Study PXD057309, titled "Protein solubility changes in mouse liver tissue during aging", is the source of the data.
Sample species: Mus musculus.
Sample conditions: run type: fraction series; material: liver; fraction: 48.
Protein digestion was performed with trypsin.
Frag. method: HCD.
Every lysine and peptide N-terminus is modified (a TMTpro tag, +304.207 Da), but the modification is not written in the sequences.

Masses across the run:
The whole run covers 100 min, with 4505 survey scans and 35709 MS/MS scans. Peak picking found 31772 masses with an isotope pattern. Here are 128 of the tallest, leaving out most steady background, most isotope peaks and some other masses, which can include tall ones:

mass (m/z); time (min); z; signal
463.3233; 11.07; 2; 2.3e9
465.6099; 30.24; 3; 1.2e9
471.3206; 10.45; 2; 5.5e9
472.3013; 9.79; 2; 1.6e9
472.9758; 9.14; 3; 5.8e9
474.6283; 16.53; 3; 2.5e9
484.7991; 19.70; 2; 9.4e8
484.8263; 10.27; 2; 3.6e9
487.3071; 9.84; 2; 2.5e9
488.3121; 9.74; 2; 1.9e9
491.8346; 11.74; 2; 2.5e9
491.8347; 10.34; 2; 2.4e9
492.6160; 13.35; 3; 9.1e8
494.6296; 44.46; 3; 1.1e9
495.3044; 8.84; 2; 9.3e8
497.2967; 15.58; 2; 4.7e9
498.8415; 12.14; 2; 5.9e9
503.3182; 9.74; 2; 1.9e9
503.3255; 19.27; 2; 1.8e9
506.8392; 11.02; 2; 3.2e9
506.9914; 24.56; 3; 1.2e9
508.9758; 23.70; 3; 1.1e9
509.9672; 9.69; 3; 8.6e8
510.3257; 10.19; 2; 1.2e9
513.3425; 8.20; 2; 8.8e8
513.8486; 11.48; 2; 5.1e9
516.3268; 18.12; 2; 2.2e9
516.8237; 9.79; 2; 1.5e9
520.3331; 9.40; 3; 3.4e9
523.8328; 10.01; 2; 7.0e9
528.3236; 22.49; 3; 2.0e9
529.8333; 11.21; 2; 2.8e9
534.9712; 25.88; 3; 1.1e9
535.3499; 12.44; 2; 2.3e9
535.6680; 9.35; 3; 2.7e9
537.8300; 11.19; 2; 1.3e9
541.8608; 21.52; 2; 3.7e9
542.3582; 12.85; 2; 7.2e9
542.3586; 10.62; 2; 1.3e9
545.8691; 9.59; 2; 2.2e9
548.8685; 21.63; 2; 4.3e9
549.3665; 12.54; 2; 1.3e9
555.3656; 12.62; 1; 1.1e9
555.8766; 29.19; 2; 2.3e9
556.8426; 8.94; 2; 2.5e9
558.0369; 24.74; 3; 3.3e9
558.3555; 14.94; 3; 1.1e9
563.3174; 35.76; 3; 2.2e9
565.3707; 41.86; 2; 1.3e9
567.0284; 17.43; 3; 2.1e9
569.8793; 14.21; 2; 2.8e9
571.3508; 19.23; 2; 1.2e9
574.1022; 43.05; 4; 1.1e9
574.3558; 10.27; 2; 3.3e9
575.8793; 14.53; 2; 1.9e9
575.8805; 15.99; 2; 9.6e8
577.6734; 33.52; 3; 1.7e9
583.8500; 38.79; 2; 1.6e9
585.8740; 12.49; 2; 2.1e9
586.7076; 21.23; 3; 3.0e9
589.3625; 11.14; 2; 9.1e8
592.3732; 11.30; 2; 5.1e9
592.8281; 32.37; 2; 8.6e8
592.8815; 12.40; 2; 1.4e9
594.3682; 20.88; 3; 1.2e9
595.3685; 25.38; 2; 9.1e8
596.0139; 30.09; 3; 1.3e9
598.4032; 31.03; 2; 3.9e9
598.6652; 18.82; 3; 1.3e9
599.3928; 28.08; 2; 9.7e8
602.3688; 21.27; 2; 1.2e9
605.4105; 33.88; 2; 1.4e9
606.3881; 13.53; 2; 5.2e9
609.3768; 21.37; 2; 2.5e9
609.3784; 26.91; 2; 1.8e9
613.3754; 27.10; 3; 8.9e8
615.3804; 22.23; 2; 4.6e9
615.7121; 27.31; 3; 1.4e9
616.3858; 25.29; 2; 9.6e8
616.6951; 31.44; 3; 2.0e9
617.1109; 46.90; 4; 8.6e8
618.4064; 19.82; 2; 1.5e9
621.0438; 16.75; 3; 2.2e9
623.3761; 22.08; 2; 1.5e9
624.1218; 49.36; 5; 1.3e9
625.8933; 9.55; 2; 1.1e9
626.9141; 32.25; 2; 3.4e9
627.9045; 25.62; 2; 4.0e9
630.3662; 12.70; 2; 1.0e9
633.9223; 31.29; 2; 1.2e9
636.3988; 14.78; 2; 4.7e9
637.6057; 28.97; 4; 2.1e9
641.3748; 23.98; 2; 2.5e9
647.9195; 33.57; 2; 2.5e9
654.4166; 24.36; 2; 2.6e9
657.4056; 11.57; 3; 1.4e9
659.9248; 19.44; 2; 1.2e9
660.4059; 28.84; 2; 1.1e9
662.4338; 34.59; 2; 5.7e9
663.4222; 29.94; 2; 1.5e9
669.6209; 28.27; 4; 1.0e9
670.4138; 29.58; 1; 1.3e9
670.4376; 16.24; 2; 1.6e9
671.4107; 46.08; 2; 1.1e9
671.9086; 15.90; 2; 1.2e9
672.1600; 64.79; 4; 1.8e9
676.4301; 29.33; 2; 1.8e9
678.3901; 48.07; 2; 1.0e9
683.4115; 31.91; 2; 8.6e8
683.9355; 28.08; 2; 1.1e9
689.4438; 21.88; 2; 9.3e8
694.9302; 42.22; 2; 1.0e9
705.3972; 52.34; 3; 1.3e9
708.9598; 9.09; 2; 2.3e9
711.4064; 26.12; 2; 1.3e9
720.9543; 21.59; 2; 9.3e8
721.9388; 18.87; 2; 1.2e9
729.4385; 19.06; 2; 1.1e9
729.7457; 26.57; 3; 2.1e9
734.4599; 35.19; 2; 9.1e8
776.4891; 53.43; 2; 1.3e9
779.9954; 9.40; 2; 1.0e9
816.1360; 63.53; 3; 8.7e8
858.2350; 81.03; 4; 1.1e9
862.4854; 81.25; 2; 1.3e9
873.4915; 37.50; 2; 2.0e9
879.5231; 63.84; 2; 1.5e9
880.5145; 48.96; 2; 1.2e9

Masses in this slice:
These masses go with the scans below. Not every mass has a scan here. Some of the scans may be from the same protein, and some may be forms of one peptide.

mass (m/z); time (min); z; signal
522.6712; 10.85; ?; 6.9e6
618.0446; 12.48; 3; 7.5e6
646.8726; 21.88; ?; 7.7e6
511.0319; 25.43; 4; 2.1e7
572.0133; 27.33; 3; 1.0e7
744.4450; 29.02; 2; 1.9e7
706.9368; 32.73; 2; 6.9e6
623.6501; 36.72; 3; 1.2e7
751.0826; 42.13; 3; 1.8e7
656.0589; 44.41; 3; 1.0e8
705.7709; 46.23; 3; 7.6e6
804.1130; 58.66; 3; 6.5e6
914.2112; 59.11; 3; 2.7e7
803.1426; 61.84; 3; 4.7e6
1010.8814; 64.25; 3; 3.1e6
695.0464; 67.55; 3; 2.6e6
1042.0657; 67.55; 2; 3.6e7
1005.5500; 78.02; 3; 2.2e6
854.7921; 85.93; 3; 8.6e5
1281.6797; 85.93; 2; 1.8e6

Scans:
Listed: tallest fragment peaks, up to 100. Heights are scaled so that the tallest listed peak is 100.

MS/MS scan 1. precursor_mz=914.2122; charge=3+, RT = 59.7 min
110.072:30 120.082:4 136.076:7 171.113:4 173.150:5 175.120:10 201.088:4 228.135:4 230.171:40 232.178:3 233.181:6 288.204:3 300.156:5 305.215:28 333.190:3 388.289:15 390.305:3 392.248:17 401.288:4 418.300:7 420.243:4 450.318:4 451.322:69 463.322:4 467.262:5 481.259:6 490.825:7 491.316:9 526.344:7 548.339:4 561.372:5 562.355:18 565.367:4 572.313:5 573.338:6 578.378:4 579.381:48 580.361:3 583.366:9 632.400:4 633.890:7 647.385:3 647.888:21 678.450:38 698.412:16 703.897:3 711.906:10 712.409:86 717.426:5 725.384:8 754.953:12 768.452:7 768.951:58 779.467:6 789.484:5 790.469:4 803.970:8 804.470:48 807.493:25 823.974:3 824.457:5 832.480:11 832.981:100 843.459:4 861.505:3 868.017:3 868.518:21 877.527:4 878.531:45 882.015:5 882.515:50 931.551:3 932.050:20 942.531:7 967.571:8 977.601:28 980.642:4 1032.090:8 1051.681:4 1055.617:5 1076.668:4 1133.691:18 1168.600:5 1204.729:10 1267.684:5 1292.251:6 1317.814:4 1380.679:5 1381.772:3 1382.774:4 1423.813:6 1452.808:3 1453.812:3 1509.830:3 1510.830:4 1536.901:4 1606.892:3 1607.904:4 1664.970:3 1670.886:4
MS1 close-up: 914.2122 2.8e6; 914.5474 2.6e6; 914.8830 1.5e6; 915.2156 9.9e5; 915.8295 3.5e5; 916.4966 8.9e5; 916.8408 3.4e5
What each peak is: y1 (451.32), y2 (579.38), y3 (678.45), y4 (807.49), y5 (878.53), y6 (977.60), y7 (1076.67), y8 (1133.69), y9 (1204.73), y10 (1317.81), b1 (392.25), b2 (491.32), b3 (548.34), b4 (980.64), b4^2 (490.83), b5 (1051.68), b5^2 (526.34), b6^2 (583.37), b7^2 (647.89), b8 (1423.81), b8^2 (712.41), b9 (1536.90), b9^2 (768.95), b10^2 (804.47), b11^2 (832.98), b12^2 (882.52), b13^2 (932.05), b14^2 (967.57), b15^2 (1032.09), y2-18 (561.37), y2-17 (562.36), y4-18 (789.48), y4-17 (790.47), y5-17 (861.51), b8-17^2 (703.90), b11-18^2 (823.97), a2 (463.32), internal-VA (171.11), internal-AE (201.09), internal-VQ (228.14), internal-VAE (300.16), whole tag (305.22)
Proposed peptide: SVGKANEELAGVVAEVQK, probability 99%
Source protein: Arginase-1 (Arg1, Q61176)

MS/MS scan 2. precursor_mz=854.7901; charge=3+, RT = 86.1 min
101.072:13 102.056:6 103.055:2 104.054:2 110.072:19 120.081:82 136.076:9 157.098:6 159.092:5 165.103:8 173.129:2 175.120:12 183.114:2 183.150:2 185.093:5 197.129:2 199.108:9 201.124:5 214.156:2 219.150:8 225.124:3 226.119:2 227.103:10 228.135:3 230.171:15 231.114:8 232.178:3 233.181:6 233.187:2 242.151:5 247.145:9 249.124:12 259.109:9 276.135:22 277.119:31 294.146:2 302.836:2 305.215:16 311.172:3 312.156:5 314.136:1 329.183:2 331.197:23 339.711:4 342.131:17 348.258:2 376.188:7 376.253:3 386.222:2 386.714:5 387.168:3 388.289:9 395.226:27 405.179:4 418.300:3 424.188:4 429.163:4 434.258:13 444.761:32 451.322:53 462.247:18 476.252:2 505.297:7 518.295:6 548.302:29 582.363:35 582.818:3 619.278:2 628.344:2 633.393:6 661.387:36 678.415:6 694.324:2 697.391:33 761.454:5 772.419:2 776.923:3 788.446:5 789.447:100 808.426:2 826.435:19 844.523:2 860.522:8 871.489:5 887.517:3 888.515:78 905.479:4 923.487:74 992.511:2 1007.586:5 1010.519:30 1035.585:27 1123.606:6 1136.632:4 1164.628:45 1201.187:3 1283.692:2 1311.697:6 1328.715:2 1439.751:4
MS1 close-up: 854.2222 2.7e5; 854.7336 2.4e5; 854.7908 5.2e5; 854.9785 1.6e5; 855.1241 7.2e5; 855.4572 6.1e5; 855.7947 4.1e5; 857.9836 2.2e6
What each peak is: y1 (451.32), y2 (582.36), y3 (697.39), y4 (826.44), y5 (923.49), y5^2 (462.25), y6 (1010.52), y7 (1123.61), b1 (434.26), b2 (548.30), b3 (661.39), b4 (789.45), b5 (888.52), b6 (1035.59), b7 (1164.63), b8 (1311.70), b9 (1439.75), y4-18 (808.43), y5-18 (905.48), y6-18 (992.51), b4-17 (772.42), b5-17 (871.49), a3 (633.39), a4 (761.45), a5 (860.52), a6 (1007.59), a7 (1136.63), internal-SP-28 (157.10), internal-LS-28 (173.13), internal-LS-18 (183.11), internal-SP (185.09), internal-PE-28 (199.11), internal-LS (201.12), internal-LQ-28 (214.16), internal-VF-28 (219.15), internal-PE (227.10), internal-NL (228.14), internal-LQ (242.15), internal-VF (247.15), internal-FE-28 (249.12), internal-FE-18 (259.11), internal-FQ (276.14), internal-FE (277.12), internal-QLS-18 (311.17), internal-SPE (314.14), internal-QLS (329.18), internal-PED (342.13), internal-VFE (376.19), internal-EFQ-18 (387.17), internal-EFQ (405.18), internal-FEF (424.19), internal-SPED (429.16), internal-FQLS (476.25), Q immonium (101.07), E immonium (102.06), M immonium (104.05), F immonium (120.08), whole tag (305.22)
Proposed peptide: ENLQVFEFQLSPEDMK, probability 99%
Source protein: Aldo-keto reductase family 1, member C12 (Akr1c12, Q91X42)

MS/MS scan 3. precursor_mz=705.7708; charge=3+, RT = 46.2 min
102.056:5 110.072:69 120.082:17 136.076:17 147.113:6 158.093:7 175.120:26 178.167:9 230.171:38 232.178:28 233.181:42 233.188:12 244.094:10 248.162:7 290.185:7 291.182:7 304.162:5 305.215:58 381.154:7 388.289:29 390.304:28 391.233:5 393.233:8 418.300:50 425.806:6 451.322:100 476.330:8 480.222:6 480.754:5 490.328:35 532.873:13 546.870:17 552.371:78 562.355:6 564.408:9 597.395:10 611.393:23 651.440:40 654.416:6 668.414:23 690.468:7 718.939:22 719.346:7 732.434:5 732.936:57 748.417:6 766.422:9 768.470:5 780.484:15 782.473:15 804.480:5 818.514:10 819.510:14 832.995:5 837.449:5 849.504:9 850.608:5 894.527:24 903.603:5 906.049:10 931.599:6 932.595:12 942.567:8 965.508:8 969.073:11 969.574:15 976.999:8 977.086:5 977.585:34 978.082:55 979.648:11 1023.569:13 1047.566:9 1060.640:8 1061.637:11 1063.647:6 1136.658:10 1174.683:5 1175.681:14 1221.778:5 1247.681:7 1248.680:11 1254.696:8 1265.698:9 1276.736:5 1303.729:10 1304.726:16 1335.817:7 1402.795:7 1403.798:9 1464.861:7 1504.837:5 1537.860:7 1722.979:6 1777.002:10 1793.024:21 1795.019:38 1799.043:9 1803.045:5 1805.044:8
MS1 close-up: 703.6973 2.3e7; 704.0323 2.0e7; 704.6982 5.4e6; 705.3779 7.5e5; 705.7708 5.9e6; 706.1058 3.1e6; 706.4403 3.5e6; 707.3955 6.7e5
What each peak is: y1 (451.32), y2 (552.37), y3 (651.44), y4 (780.48), y5 (894.53), y6 (1023.57), y7 (1136.66), y8 (1265.70), y9^2 (849.50), b1 (418.30), b2 (850.61), b2^2 (425.81), b3 (979.65), b3^2 (490.33), b4^2 (546.87), b5 (1221.78), b5^2 (611.39), b6 (1335.82), b6^2 (668.41), b7 (1464.86), b7^2 (732.94), b8^2 (782.47), b9^2 (833.00), y8-18 (1247.68), y8-17 (1248.68), a1 (390.30), internal-KELE (804.48), E immonium (102.06), whole tag (305.22)
Proposed peptide: IKELENEVTK, probability 99%
Source protein: Bone marrow stromal antigen 2 (Bst2, Q8R2Q8)

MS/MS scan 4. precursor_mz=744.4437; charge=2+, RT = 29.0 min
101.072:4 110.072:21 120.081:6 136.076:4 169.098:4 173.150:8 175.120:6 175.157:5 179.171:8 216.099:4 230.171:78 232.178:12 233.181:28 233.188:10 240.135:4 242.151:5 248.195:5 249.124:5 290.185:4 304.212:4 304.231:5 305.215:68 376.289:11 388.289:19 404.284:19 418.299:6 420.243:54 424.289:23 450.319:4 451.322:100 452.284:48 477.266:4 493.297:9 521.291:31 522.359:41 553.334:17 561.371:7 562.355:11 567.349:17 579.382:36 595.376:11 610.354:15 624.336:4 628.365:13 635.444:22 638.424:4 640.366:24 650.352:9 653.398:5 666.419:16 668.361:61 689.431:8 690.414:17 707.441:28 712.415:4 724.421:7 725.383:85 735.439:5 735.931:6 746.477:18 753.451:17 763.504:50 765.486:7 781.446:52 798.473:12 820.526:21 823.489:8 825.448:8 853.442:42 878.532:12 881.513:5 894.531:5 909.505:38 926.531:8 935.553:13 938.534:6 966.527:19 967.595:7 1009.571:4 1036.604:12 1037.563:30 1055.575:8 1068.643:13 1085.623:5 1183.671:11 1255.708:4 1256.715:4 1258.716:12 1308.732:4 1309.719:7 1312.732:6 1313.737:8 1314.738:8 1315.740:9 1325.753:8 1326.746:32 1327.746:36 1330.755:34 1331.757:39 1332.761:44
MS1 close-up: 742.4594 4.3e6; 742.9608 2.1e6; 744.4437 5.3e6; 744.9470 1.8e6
What each peak is: y1 (451.32), y2 (579.38), y3 (707.44), y4 (820.53), y5 (967.60), y6 (1068.64), b1 (420.24), b2 (521.29), b3 (668.36), b4 (781.45), b5 (909.51), b6 (1037.56), y2-18 (561.37), y2-17 (562.36), y3-18 (689.43), y3-17 (690.41), b3-18 (650.35), a2 (493.30), a3 (640.37), a4 (753.45), a5 (881.51), a6 (1009.57), precursor-18^2 (735.44), precursor-17^2 (735.93), Q immonium (101.07), F immonium (120.08), whole tag (305.22)
Proposed peptide: DTFLQQK, probability 99%
Source protein: WASH complex subunit 4 (Washc4, Q3UMB9)

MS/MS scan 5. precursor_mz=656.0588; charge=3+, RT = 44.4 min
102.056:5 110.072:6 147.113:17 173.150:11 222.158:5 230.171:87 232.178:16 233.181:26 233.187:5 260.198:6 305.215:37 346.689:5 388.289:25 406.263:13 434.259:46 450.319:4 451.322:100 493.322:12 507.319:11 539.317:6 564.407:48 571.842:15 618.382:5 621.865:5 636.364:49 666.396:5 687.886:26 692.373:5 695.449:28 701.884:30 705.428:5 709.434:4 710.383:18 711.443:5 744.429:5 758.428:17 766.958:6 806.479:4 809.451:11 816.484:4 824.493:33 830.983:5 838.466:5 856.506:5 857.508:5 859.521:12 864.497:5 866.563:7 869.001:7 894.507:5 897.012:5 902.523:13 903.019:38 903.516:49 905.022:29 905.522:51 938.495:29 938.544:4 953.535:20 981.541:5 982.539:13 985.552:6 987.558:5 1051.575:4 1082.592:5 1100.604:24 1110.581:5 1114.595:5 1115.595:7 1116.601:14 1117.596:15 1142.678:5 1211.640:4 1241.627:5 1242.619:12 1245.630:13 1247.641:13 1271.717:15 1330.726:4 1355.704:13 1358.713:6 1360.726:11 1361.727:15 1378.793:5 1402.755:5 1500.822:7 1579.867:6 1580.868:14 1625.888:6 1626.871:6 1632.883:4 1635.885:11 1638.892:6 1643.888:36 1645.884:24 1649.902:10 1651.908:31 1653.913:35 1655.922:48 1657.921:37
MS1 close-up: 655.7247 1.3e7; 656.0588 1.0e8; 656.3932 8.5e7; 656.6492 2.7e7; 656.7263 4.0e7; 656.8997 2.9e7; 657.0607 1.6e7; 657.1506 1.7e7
What each peak is: y1 (451.32), y2 (564.41), y3 (695.45), y4 (824.49), y5 (953.54), y6 (1100.60), y7^2 (766.96), b1 (434.26), b2 (866.56), b3^2 (507.32), b4 (1142.68), b4^2 (571.84), b5 (1271.72), b5^2 (636.36), b6 (1402.76), b6^2 (701.88), b7^2 (758.43), y4-18 (806.48), y6-18 (1082.59), a1 (406.26), internal-KFEE (838.47), E immonium (102.06), whole tag (305.22)
Proposed peptide: EKFEEMIK, probability 99%
Source protein: T-complex protein 1 subunit epsilon (Cct5, P80316)

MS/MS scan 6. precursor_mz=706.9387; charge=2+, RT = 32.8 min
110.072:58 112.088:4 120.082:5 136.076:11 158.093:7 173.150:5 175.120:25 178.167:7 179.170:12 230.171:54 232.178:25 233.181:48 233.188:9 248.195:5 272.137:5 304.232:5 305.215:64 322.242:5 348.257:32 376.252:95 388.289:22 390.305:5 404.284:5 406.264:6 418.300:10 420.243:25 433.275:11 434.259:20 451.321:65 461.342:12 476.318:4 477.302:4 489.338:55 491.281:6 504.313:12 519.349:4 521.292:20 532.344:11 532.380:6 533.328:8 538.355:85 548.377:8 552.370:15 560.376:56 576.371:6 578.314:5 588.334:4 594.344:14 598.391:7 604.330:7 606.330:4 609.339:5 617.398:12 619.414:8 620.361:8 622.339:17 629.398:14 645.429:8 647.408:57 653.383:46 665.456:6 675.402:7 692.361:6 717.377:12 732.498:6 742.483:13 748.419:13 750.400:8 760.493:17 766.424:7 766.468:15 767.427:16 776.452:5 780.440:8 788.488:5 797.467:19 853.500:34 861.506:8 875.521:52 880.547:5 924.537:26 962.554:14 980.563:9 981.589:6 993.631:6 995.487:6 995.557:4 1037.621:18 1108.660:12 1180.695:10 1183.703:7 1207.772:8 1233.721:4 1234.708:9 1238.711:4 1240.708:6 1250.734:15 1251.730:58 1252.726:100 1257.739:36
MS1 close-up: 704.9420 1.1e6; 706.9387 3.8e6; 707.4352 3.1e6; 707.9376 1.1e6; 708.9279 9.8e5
What each peak is: y1 (451.32), y2 (538.36), y3 (653.38), y4 (766.47), y5 (853.50), y6 (924.54), y7 (1037.62), b1 (376.25), b2 (489.34), b3 (560.38), b4 (647.41), b5 (760.49), b6 (875.52), b7 (962.55), b4-18 (629.40), b5-18 (742.48), a1 (348.26), a2 (461.34), a3 (532.38), a4 (619.41), a5 (732.50), whole tag (305.22)
Proposed peptide: ALASIDSK, probability 99%
Source protein: Vinculin (Vcl, Q64727)

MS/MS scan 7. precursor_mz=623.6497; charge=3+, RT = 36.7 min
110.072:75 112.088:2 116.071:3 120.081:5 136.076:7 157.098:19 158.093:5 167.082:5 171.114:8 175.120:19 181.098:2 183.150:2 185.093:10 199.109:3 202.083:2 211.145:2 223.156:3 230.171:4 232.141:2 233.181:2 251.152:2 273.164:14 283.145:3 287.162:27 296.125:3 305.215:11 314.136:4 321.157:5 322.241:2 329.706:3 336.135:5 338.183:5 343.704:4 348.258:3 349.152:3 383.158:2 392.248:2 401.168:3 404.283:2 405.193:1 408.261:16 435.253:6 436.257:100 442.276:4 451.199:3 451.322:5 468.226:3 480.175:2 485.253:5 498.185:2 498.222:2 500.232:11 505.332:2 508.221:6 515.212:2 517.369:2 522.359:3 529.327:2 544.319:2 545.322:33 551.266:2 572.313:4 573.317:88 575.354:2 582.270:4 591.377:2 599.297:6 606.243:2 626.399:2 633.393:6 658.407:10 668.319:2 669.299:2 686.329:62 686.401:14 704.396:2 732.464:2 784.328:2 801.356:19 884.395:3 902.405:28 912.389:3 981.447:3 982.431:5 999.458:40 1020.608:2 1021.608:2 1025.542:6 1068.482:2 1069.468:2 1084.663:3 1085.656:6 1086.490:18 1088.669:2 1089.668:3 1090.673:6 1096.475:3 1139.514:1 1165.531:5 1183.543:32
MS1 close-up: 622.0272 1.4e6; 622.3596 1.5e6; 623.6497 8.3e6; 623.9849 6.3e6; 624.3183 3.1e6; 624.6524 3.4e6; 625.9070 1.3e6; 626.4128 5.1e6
What each peak is: y1 (175.12), y2 (338.18), y3 (485.25), y4 (599.30), y5 (686.33), y6 (801.36), y7 (902.41), y8 (999.46), y8^2 (500.23), y9 (1086.49), y10 (1183.54), b1 (436.26), b2 (573.32), b2^2 (287.16), b3 (686.40), b3^2 (343.70), y1-17 (158.09), y2-17 (321.16), y3-17 (468.23), y4-17 (582.27), y5-18 (668.32), y5-17 (669.30), y6-17 (784.33), y7-18 (884.40), y8-18 (981.45), y8-17 (982.43), y9-18 (1068.48), y9-17 (1069.47), y10-18 (1165.53), a1 (408.26), a2 (545.32), a3 (658.41), internal-PS-28 (157.10), internal-PS-18 (167.08), internal-PT-28 (171.11), internal-PT-18 (181.10), internal-LP-28 (183.15), internal-PS (185.09), internal-PT (199.11), internal-SN (202.08), internal-LP (211.15), internal-HL-28 (223.16), internal-HL (251.15), internal-PTD-18 (296.13), internal-PTD (314.14), internal-SNF (349.15), internal-SPTD (401.17), internal-PSPTD (498.22), internal-PTDSN (515.21), H immonium (110.07), R-17 immonium (112.09), F immonium (120.08), Y immonium (136.08), whole tag (305.22)
Proposed peptide: MHLPSPTDSNFYR, probability 99%
Source protein: Epidermal growth factor receptor (Egfr, Q01279)

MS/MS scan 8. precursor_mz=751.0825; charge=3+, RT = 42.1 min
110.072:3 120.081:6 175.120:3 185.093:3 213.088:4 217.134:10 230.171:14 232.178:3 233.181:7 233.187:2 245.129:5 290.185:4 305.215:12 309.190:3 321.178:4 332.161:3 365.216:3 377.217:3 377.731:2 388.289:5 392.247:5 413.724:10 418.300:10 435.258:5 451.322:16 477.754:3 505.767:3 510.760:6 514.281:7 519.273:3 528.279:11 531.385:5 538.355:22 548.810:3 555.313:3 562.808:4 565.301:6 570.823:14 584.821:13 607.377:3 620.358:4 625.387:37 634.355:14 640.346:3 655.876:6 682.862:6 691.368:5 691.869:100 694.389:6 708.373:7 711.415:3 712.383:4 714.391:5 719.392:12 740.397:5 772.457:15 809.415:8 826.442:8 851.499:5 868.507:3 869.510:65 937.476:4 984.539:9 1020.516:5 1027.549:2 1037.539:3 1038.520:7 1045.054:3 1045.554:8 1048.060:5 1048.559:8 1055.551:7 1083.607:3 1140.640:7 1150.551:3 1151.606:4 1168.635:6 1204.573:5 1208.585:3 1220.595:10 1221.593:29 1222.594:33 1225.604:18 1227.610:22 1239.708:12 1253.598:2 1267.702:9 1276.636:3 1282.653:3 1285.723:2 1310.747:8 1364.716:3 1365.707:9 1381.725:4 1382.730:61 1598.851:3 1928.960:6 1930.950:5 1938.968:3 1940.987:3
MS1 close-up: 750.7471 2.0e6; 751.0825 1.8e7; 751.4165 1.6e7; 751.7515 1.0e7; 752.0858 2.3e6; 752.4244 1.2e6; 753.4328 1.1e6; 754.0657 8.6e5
What each peak is: y1 (451.32), y2 (538.36), y3 (625.39), y4 (772.46), y5 (869.51), y5^2 (435.26), y6 (984.54), y7 (1083.61), y11^3 (514.28), b1 (392.25), b2 (555.31), b3 (711.42), b4 (826.44), b4^2 (413.72), b5^2 (477.75), b6 (1055.55), b6^2 (528.28), b7 (1168.64), b7^2 (584.82), b8 (1267.70), b8^2 (634.36), b9 (1382.73), b9^2 (691.87), b10^2 (740.40), y3-18 (607.38), y5-18 (851.50), b3-17 (694.39), b4-17 (809.42), b5-17 (937.48), b6-18 (1037.54), b6-17 (1038.52), b6-18^2 (519.27), b7-17 (1151.61), b9-18 (1364.72), b9-17 (1365.71), b9-18^2 (682.86), a6 (1027.55), a7 (1140.64), a8 (1239.71), internal-DP-28 (185.09), internal-DP (213.09), internal-PF-28 (217.13), internal-PF (245.13), internal-PFS (332.16), F immonium (120.08), whole tag (305.22)
Proposed peptide: SYRDQTIVDPFSSK, probability 99%
Source protein: Structural maintenance of chromosomes protein 3 (Smc3, Q9CW03)

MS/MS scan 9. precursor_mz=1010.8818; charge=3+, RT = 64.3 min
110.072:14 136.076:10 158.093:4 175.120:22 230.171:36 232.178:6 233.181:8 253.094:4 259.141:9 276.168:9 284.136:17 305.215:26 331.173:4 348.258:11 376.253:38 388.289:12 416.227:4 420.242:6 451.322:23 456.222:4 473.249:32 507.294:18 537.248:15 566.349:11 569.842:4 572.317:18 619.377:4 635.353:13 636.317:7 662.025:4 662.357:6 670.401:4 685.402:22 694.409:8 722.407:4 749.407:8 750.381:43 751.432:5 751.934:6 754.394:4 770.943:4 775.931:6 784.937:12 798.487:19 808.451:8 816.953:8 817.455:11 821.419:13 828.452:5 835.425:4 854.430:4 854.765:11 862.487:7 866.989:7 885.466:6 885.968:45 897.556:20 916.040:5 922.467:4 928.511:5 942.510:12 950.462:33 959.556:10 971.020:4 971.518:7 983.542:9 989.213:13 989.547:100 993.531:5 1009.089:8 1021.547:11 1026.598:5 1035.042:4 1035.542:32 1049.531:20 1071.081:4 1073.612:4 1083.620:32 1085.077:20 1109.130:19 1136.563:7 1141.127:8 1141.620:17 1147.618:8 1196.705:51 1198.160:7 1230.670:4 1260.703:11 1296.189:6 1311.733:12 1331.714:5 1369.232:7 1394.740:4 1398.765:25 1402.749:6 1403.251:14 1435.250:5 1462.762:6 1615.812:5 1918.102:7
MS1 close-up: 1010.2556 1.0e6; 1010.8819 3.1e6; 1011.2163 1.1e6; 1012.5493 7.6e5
What each peak is: y1 (175.12), y2 (276.17), y5 (537.25), y6 (636.32), y7 (749.41), y8 (862.49), y11 (1147.62), y12 (1260.70), y14 (1462.76), y19^2 (1141.13), b1 (376.25), b2 (507.29), b3 (635.35), b4 (750.38), b5 (821.42), b6 (950.46), b7 (1049.53), b8 (1136.56), b9^2 (784.94), b10^2 (828.45), b11^2 (885.97), b12^2 (942.51), b13^2 (971.02), b14^2 (1035.54), b15^2 (1085.08), b16^2 (1141.62), b17^2 (1198.16), y1-17 (158.09), y2-17 (259.14), y4-64 (416.23), y5-64 (473.25), y6-64 (572.32), y7-64 (685.40), y8-64 (798.49), y9-64 (897.56), y10-64 (1026.60), y11-64 (1083.62), y12-64 (1196.71), y13-64 (1311.73), y14-64 (1398.77), y16-64 (1918.10), y19-64^2 (1109.13), b9-18^2 (775.93), b21-18^2 (1369.23), a1 (348.26), a6 (922.47), precursor-64^3 (989.55), internal-SKSD (722.41), whole tag (305.22), b13^2 iso1 (971.52)
Proposed peptide: AMQDAEVSKSDIGEVILVGGM(ox)TR, probability 99%
Source protein: Stress-70 protein, mitochondrial (Hspa9, P38647)

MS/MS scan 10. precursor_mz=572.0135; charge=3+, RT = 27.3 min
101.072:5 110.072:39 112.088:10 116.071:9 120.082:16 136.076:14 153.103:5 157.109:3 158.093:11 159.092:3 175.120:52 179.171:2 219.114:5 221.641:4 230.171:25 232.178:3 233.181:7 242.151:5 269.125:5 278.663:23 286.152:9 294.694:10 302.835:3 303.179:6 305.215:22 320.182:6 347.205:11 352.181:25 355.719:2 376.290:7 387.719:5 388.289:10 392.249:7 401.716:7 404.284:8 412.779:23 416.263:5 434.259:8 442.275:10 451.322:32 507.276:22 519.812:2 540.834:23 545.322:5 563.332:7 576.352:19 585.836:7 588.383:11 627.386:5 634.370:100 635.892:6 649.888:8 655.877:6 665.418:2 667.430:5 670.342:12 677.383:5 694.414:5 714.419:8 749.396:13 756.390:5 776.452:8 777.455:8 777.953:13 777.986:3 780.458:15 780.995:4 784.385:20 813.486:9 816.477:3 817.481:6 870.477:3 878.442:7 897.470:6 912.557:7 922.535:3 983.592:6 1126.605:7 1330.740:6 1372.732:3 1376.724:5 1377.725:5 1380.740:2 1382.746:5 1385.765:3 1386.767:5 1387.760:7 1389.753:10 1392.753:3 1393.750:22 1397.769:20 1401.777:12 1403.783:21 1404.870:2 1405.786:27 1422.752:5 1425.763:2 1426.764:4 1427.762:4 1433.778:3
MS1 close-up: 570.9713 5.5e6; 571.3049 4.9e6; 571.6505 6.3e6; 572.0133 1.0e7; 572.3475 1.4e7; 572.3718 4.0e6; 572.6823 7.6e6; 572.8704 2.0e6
What each peak is: y1 (175.12), y2 (303.18), y3 (416.26), y4 (563.33), y5 (634.37), y6 (749.40), y7 (878.44), y8^2 (655.88), b1 (404.28), b4^2 (540.83), b5^2 (576.35), b6^2 (649.89), y1-18 (157.11), y1-17 (158.09), y2-17 (286.15), y4-18 (545.32), a1 (376.29), internal-KED (677.38), Q immonium (101.07), R-17 immonium (112.09), F immonium (120.08), whole tag (305.22)
Proposed peptide: VKEDAFLQR, probability 99%
Source protein: Epidermal growth factor receptor (Egfr, Q01279)
Another precursor seems to contribute: HNM(ox)VVVSPILER/3 at m/z 572.00, with y5 (627.39), y6 (714.42), y7 (813.49), y8 (912.56)

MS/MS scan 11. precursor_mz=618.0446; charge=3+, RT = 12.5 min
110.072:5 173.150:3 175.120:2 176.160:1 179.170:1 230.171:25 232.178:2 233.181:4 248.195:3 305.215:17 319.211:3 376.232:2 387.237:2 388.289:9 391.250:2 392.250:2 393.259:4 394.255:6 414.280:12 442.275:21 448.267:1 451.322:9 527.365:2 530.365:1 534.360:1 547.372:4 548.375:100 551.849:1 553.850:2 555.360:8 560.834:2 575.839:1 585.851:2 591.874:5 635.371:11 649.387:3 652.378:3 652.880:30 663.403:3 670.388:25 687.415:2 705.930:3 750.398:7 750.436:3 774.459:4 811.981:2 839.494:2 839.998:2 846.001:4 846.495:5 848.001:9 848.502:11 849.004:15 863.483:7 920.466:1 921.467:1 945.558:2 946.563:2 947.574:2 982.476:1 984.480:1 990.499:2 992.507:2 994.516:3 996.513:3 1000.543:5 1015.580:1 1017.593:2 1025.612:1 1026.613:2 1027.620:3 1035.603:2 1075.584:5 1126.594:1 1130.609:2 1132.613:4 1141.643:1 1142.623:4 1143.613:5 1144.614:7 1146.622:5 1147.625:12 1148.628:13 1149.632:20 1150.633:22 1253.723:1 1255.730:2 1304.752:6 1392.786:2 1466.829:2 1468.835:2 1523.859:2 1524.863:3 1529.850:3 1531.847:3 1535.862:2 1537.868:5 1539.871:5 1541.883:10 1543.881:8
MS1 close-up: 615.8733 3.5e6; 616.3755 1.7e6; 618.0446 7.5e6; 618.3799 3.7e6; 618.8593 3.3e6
What each peak is: y1 (451.32), y2 (548.38), y3 (663.40), y4 (750.44), y5^2 (591.87), y6^2 (649.39), y7^2 (705.93), b1 (442.28), b2 (555.36), b3 (670.39), b4^2 (551.85), b6 (1304.75), b6^2 (652.88), y2-18 (530.37), b3-18 (652.38), a1 (414.28), a2 (527.37), internal-DKS (635.37), internal-DKSD (750.40), H immonium (110.07), whole tag (305.22)
Proposed peptide: HLDKSDPK, probability 99%
Source protein: Stalled ribosome sensor GCN1 (Gcn1, E9PVA8)

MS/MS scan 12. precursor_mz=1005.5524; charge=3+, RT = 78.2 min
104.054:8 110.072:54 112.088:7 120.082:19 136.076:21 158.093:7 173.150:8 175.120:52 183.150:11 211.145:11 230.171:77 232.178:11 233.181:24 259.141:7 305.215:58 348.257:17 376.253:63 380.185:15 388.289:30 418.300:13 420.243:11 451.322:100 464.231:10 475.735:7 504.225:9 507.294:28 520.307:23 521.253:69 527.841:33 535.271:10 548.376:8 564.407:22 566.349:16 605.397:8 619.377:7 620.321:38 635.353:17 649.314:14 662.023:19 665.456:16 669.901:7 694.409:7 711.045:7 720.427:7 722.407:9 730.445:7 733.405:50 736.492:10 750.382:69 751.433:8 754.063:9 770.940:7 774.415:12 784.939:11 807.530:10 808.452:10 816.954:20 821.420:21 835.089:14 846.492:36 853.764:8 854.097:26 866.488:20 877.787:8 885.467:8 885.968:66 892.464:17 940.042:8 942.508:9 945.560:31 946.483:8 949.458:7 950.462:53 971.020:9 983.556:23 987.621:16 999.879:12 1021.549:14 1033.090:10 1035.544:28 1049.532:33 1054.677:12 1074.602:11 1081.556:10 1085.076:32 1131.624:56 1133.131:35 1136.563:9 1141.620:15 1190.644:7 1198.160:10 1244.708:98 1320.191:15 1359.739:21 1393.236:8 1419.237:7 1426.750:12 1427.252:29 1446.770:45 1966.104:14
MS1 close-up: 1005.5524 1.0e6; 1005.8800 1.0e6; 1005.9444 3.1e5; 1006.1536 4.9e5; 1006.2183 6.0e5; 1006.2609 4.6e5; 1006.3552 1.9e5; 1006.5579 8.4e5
Compared with scan 9, the neutral mass is about 15.99 Da lighter. Shared peaks include that scan's b11^2, b12^2, b13^2, b14^2, b15^2, b16^2, b17^2 and y1. Shifted by that mass: that scan's y5 to 521.25, y6 to 620.32, y7 to 733.41, y8 to 846.49, y11 to 1131.62.
What each peak is: y1 (175.12), y4 (464.23), y5 (521.25), y6 (620.32), y7 (733.41), y8 (846.49), y9 (945.56), y10 (1074.60), y11 (1131.62), y12 (1244.71), y13 (1359.74), y14 (1446.77), y15^2 (940.04), y16 (1966.10), y16^2 (983.56), y17^2 (1033.09), y19^2 (1133.13), y20^2 (1190.64), y22^2 (1320.19), b1 (376.25), b2 (507.29), b3 (635.35), b4 (750.38), b5 (821.42), b6 (950.46), b7 (1049.53), b8 (1136.56), b9^2 (784.94), b11^2 (885.97), b12^2 (942.51), b13^2 (971.02), b14^2 (1035.54), b15^2 (1085.08), b16^2 (1141.62), b17^2 (1198.16), y1-17 (158.09), y2-17 (259.14), y5-17 (504.23), a1 (348.26), precursor-17^3 (999.88), internal-SKSD (722.41), M immonium (104.05), R-17 immonium (112.09), whole tag (305.22)
Proposed peptide: AMQDAEVSKSDIGEVILVGGMTR, probability 99%
Source protein: Stress-70 protein, mitochondrial (Hspa9, P38647)

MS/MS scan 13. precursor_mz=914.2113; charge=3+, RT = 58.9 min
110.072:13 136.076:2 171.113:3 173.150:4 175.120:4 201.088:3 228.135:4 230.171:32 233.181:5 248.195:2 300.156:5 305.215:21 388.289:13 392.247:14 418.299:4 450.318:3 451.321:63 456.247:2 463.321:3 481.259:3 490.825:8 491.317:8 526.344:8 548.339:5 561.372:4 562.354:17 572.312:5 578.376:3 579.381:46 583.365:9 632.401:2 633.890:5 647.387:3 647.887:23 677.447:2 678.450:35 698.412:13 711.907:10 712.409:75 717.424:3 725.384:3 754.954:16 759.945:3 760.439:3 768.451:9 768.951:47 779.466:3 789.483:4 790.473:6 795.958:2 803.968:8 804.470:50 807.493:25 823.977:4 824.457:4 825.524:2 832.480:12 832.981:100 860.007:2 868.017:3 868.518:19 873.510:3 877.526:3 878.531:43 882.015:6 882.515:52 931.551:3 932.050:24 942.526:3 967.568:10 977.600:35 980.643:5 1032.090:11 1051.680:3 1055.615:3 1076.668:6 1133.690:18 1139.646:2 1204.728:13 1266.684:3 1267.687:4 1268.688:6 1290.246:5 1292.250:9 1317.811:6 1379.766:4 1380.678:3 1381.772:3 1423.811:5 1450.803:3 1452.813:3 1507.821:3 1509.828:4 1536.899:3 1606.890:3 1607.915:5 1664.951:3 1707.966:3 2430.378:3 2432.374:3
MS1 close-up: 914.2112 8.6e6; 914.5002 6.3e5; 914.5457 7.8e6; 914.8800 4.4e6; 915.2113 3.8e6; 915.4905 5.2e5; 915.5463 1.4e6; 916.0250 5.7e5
The same precursor as scan 1. The peaks in common include that scan's y3, y4, y5, y6, y7, y8, y9 and y10.
What each peak is: y1 (451.32), y2 (579.38), y3 (678.45), y4 (807.49), y5 (878.53), y6 (977.60), y7 (1076.67), y8 (1133.69), y9 (1204.73), y10 (1317.81), b1 (392.25), b2 (491.32), b3 (548.34), b4 (980.64), b4^2 (490.83), b5 (1051.68), b5^2 (526.34), b6^2 (583.37), b7^2 (647.89), b8 (1423.81), b8^2 (712.41), b9 (1536.90), b9^2 (768.95), b10^2 (804.47), b11 (1664.95), b11^2 (832.98), b12^2 (882.52), b13^2 (932.05), b14^2 (967.57), b15^2 (1032.09), y2-18 (561.37), y2-17 (562.35), y4-18 (789.48), y4-17 (790.47), b9-18^2 (759.95), b9-17^2 (760.44), b10-17^2 (795.96), b11-18^2 (823.98), b12-18^2 (873.51), a2 (463.32), internal-VA (171.11), internal-AE (201.09), internal-VQ (228.14), internal-VAE (300.16), whole tag (305.22)
Proposed peptide: SVGKANEELAGVVAEVQK, probability 99%
Source protein: Arginase-1 (Arg1, Q61176)

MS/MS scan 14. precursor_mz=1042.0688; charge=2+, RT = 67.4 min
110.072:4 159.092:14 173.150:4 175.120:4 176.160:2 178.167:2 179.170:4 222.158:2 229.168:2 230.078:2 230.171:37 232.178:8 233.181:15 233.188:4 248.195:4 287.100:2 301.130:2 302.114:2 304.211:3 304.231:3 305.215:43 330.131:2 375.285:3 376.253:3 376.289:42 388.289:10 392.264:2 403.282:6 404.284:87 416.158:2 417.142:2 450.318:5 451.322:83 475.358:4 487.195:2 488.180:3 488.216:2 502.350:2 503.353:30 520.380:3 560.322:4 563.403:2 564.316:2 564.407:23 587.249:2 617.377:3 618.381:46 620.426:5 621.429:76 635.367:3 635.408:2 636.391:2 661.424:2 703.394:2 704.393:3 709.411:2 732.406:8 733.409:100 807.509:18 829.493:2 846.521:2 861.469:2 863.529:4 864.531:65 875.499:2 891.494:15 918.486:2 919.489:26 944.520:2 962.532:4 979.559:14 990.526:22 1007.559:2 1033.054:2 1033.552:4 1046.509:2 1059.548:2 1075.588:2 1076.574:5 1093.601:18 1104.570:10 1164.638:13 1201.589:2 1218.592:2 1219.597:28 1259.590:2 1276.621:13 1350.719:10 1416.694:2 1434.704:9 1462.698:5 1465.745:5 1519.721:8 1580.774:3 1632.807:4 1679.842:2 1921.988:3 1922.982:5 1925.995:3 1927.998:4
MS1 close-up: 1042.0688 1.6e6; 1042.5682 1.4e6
What each peak is: y1 (451.32), y2 (564.41), y3 (621.43), y4 (807.51), y5 (864.53), y6 (979.56), y7 (1093.60), y8 (1164.64), y9 (1350.72), y10 (1465.75), y11 (1580.77), y12 (1679.84), b1 (404.28), b2 (503.35), b3 (618.38), b4 (733.41), b5 (919.49), b6 (990.53), b7 (1104.57), b8 (1219.60), b9 (1276.62), b10 (1462.70), b11 (1519.72), b12 (1632.81), y6-17 (962.53), y7-18 (1075.59), y7-17 (1076.57), b8-18 (1201.59), b9-17 (1259.59), a1 (376.29), a2 (475.36), a5 (891.49), a10 (1434.70), precursor-18^2 (1033.05), precursor-17^2 (1033.55), internal-ND (230.08), internal-NDG (287.10), internal-GWG (301.13), internal-DW (302.11), internal-VDD (330.13), internal-DGWG (416.16), internal-DDW (417.14), internal-DWAN (487.20), internal-DDWA (488.18), W immonium (159.09), whole tag (305.22)
Proposed peptide: VVDDWANDGWGLK, probability 99%
Source protein: Calnexin (Canx, P35564)

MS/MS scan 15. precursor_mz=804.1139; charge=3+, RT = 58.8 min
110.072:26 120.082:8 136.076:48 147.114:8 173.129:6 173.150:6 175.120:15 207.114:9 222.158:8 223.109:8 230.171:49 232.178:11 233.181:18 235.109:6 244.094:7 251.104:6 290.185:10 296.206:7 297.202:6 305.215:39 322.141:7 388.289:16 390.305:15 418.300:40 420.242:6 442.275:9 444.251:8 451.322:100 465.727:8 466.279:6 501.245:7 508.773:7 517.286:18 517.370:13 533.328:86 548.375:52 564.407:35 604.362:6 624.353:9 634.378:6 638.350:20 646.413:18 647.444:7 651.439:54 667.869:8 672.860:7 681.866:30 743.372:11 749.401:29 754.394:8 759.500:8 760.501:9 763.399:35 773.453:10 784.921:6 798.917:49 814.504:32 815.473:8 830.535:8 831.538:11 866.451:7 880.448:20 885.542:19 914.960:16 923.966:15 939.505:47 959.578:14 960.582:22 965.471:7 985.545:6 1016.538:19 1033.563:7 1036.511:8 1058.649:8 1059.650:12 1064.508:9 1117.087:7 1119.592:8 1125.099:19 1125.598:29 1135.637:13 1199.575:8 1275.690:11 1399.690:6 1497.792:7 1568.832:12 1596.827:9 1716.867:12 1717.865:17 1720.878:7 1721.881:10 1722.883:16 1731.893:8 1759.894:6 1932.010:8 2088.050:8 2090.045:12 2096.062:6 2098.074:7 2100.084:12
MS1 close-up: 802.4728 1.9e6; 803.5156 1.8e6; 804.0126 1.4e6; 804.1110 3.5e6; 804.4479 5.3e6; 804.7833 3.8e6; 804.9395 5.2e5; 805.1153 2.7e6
What each peak is: y1 (451.32), y2 (564.41), y3 (651.44), y4 (814.50), y5 (885.54), y7 (1135.64), y13^2 (939.51), b1 (418.30), b2 (533.33), b3 (634.38), b6 (1033.56), b6^2 (517.29), b8 (1275.69), b8^2 (638.35), b9^2 (681.87), b10^2 (763.40), b11 (1596.83), b11^2 (798.92), b12 (1759.89), b12^2 (880.45), b13^2 (923.97), b4-17 (773.45), b5-17^2 (444.25), b6-17 (1016.54), b6-17^2 (508.77), b9-18^2 (672.86), b10-18^2 (754.39), b13-18^2 (914.96), a1 (390.31), a11 (1568.83), a12 (1731.89), internal-YA-28 (207.11), internal-SY-28 (223.11), internal-YA (235.11), internal-NE (244.09), internal-SY (251.10), internal-SYA (322.14), internal-TRNE (501.25), Y immonium (136.08), whole tag (305.22)
Proposed peptide: IDTRNELESYAYSLK, probability 99%
Source protein: Endoplasmic reticulum chaperone BiP (Hspa5, P20029)

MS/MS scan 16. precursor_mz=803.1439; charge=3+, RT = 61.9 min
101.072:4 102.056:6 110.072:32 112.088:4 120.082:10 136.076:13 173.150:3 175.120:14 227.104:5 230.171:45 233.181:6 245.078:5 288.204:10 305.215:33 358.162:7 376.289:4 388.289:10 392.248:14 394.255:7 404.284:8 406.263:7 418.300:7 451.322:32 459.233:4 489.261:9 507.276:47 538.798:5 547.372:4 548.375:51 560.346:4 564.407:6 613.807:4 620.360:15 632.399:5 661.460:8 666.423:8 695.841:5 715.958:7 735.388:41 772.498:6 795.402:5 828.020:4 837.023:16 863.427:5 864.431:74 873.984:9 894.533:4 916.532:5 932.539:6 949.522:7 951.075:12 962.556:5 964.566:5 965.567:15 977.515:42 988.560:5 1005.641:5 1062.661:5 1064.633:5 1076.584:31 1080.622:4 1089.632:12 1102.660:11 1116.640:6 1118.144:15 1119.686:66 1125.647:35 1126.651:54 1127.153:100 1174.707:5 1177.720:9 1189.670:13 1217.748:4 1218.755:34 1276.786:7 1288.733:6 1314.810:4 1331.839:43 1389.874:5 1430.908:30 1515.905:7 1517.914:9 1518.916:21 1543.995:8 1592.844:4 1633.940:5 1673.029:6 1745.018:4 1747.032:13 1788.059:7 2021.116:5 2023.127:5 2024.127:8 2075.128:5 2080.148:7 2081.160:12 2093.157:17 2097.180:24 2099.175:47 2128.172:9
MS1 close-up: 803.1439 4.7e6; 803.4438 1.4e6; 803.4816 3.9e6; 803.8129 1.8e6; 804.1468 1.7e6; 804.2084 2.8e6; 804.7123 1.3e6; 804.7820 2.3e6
What each peak is: y1 (451.32), y2 (548.38), y3 (661.46), y6 (1005.64), y7 (1062.66), y8 (1119.69), y8^2 (560.35), y9 (1218.76), y10 (1331.84), y10^2 (666.42), y11 (1430.91), y11^2 (715.96), y12 (1544.00), y12^2 (772.50), y13 (1673.03), y13^2 (837.02), y14 (1788.06), y14^2 (894.53), y15^2 (951.08), b1 (392.25), b2 (507.28), b3 (620.36), b4 (735.39), b5 (864.43), b6 (977.52), b7 (1076.58), b8 (1189.67), b9 (1288.73), b14^2 (873.98), y8-17 (1102.66), y10-17 (1314.81), y13-18^2 (828.02), b2-18 (489.26), a6 (949.52), internal-DE (245.08), internal-IDE (358.16), E immonium (102.06), R-17 immonium (112.09), whole tag (305.22)
Proposed peptide: SDIDEIVLVGGSTRIPK, probability 99%
Source protein: Endoplasmic reticulum chaperone BiP (Hspa5, P20029)

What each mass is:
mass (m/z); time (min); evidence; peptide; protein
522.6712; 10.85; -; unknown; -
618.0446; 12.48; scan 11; HLDKSDPK; Gcn1
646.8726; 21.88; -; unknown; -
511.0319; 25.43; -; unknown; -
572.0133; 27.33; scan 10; VKEDAFLQR; Egfr
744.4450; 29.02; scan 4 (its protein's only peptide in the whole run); DTFLQQK; Washc4 (rests on one peptide)
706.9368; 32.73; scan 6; ALASIDSK; Vcl
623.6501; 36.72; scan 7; MHLPSPTDSNFYR; Egfr
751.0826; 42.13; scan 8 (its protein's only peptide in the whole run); SYRDQTIVDPFSSK; Smc3 (rests on one peptide)
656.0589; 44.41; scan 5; EKFEEMIK; Cct5
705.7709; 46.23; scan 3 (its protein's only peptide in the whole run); IKELENEVTK; Bst2 (rests on one peptide)
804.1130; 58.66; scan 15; IDTRNELESYAYSLK; Hspa5
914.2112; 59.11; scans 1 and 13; SVGKANEELAGVVAEVQK; Arg1
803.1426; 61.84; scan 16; SDIDEIVLVGGSTRIPK; Hspa5
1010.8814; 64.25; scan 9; AMQDAEVSKSDIGEVILVGGM(ox)TR; Hspa9
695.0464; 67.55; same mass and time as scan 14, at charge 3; VVDDWANDGWGLK; Canx
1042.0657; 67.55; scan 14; VVDDWANDGWGLK; Canx
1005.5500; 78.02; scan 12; AMQDAEVSKSDIGEVILVGGMTR; Hspa9
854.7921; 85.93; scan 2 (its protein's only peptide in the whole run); ENLQVFEFQLSPEDMK; Akr1c12 (rests on one peptide)
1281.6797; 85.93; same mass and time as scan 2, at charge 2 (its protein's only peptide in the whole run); ENLQVFEFQLSPEDMK; Akr1c12 (rests on one peptide)

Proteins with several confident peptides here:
- Scans 7 and 10: 2 peptides of Epidermal growth factor receptor (Egfr, Q01279). These scans cover residues 989-1001 and 1060-1068 of its 1210 residues.
- Scans 15 and 16: 2 peptides of Endoplasmic reticulum chaperone BiP (Hspa5, P20029). These scans cover residues 355-371 and 560-574 of its 655 residues.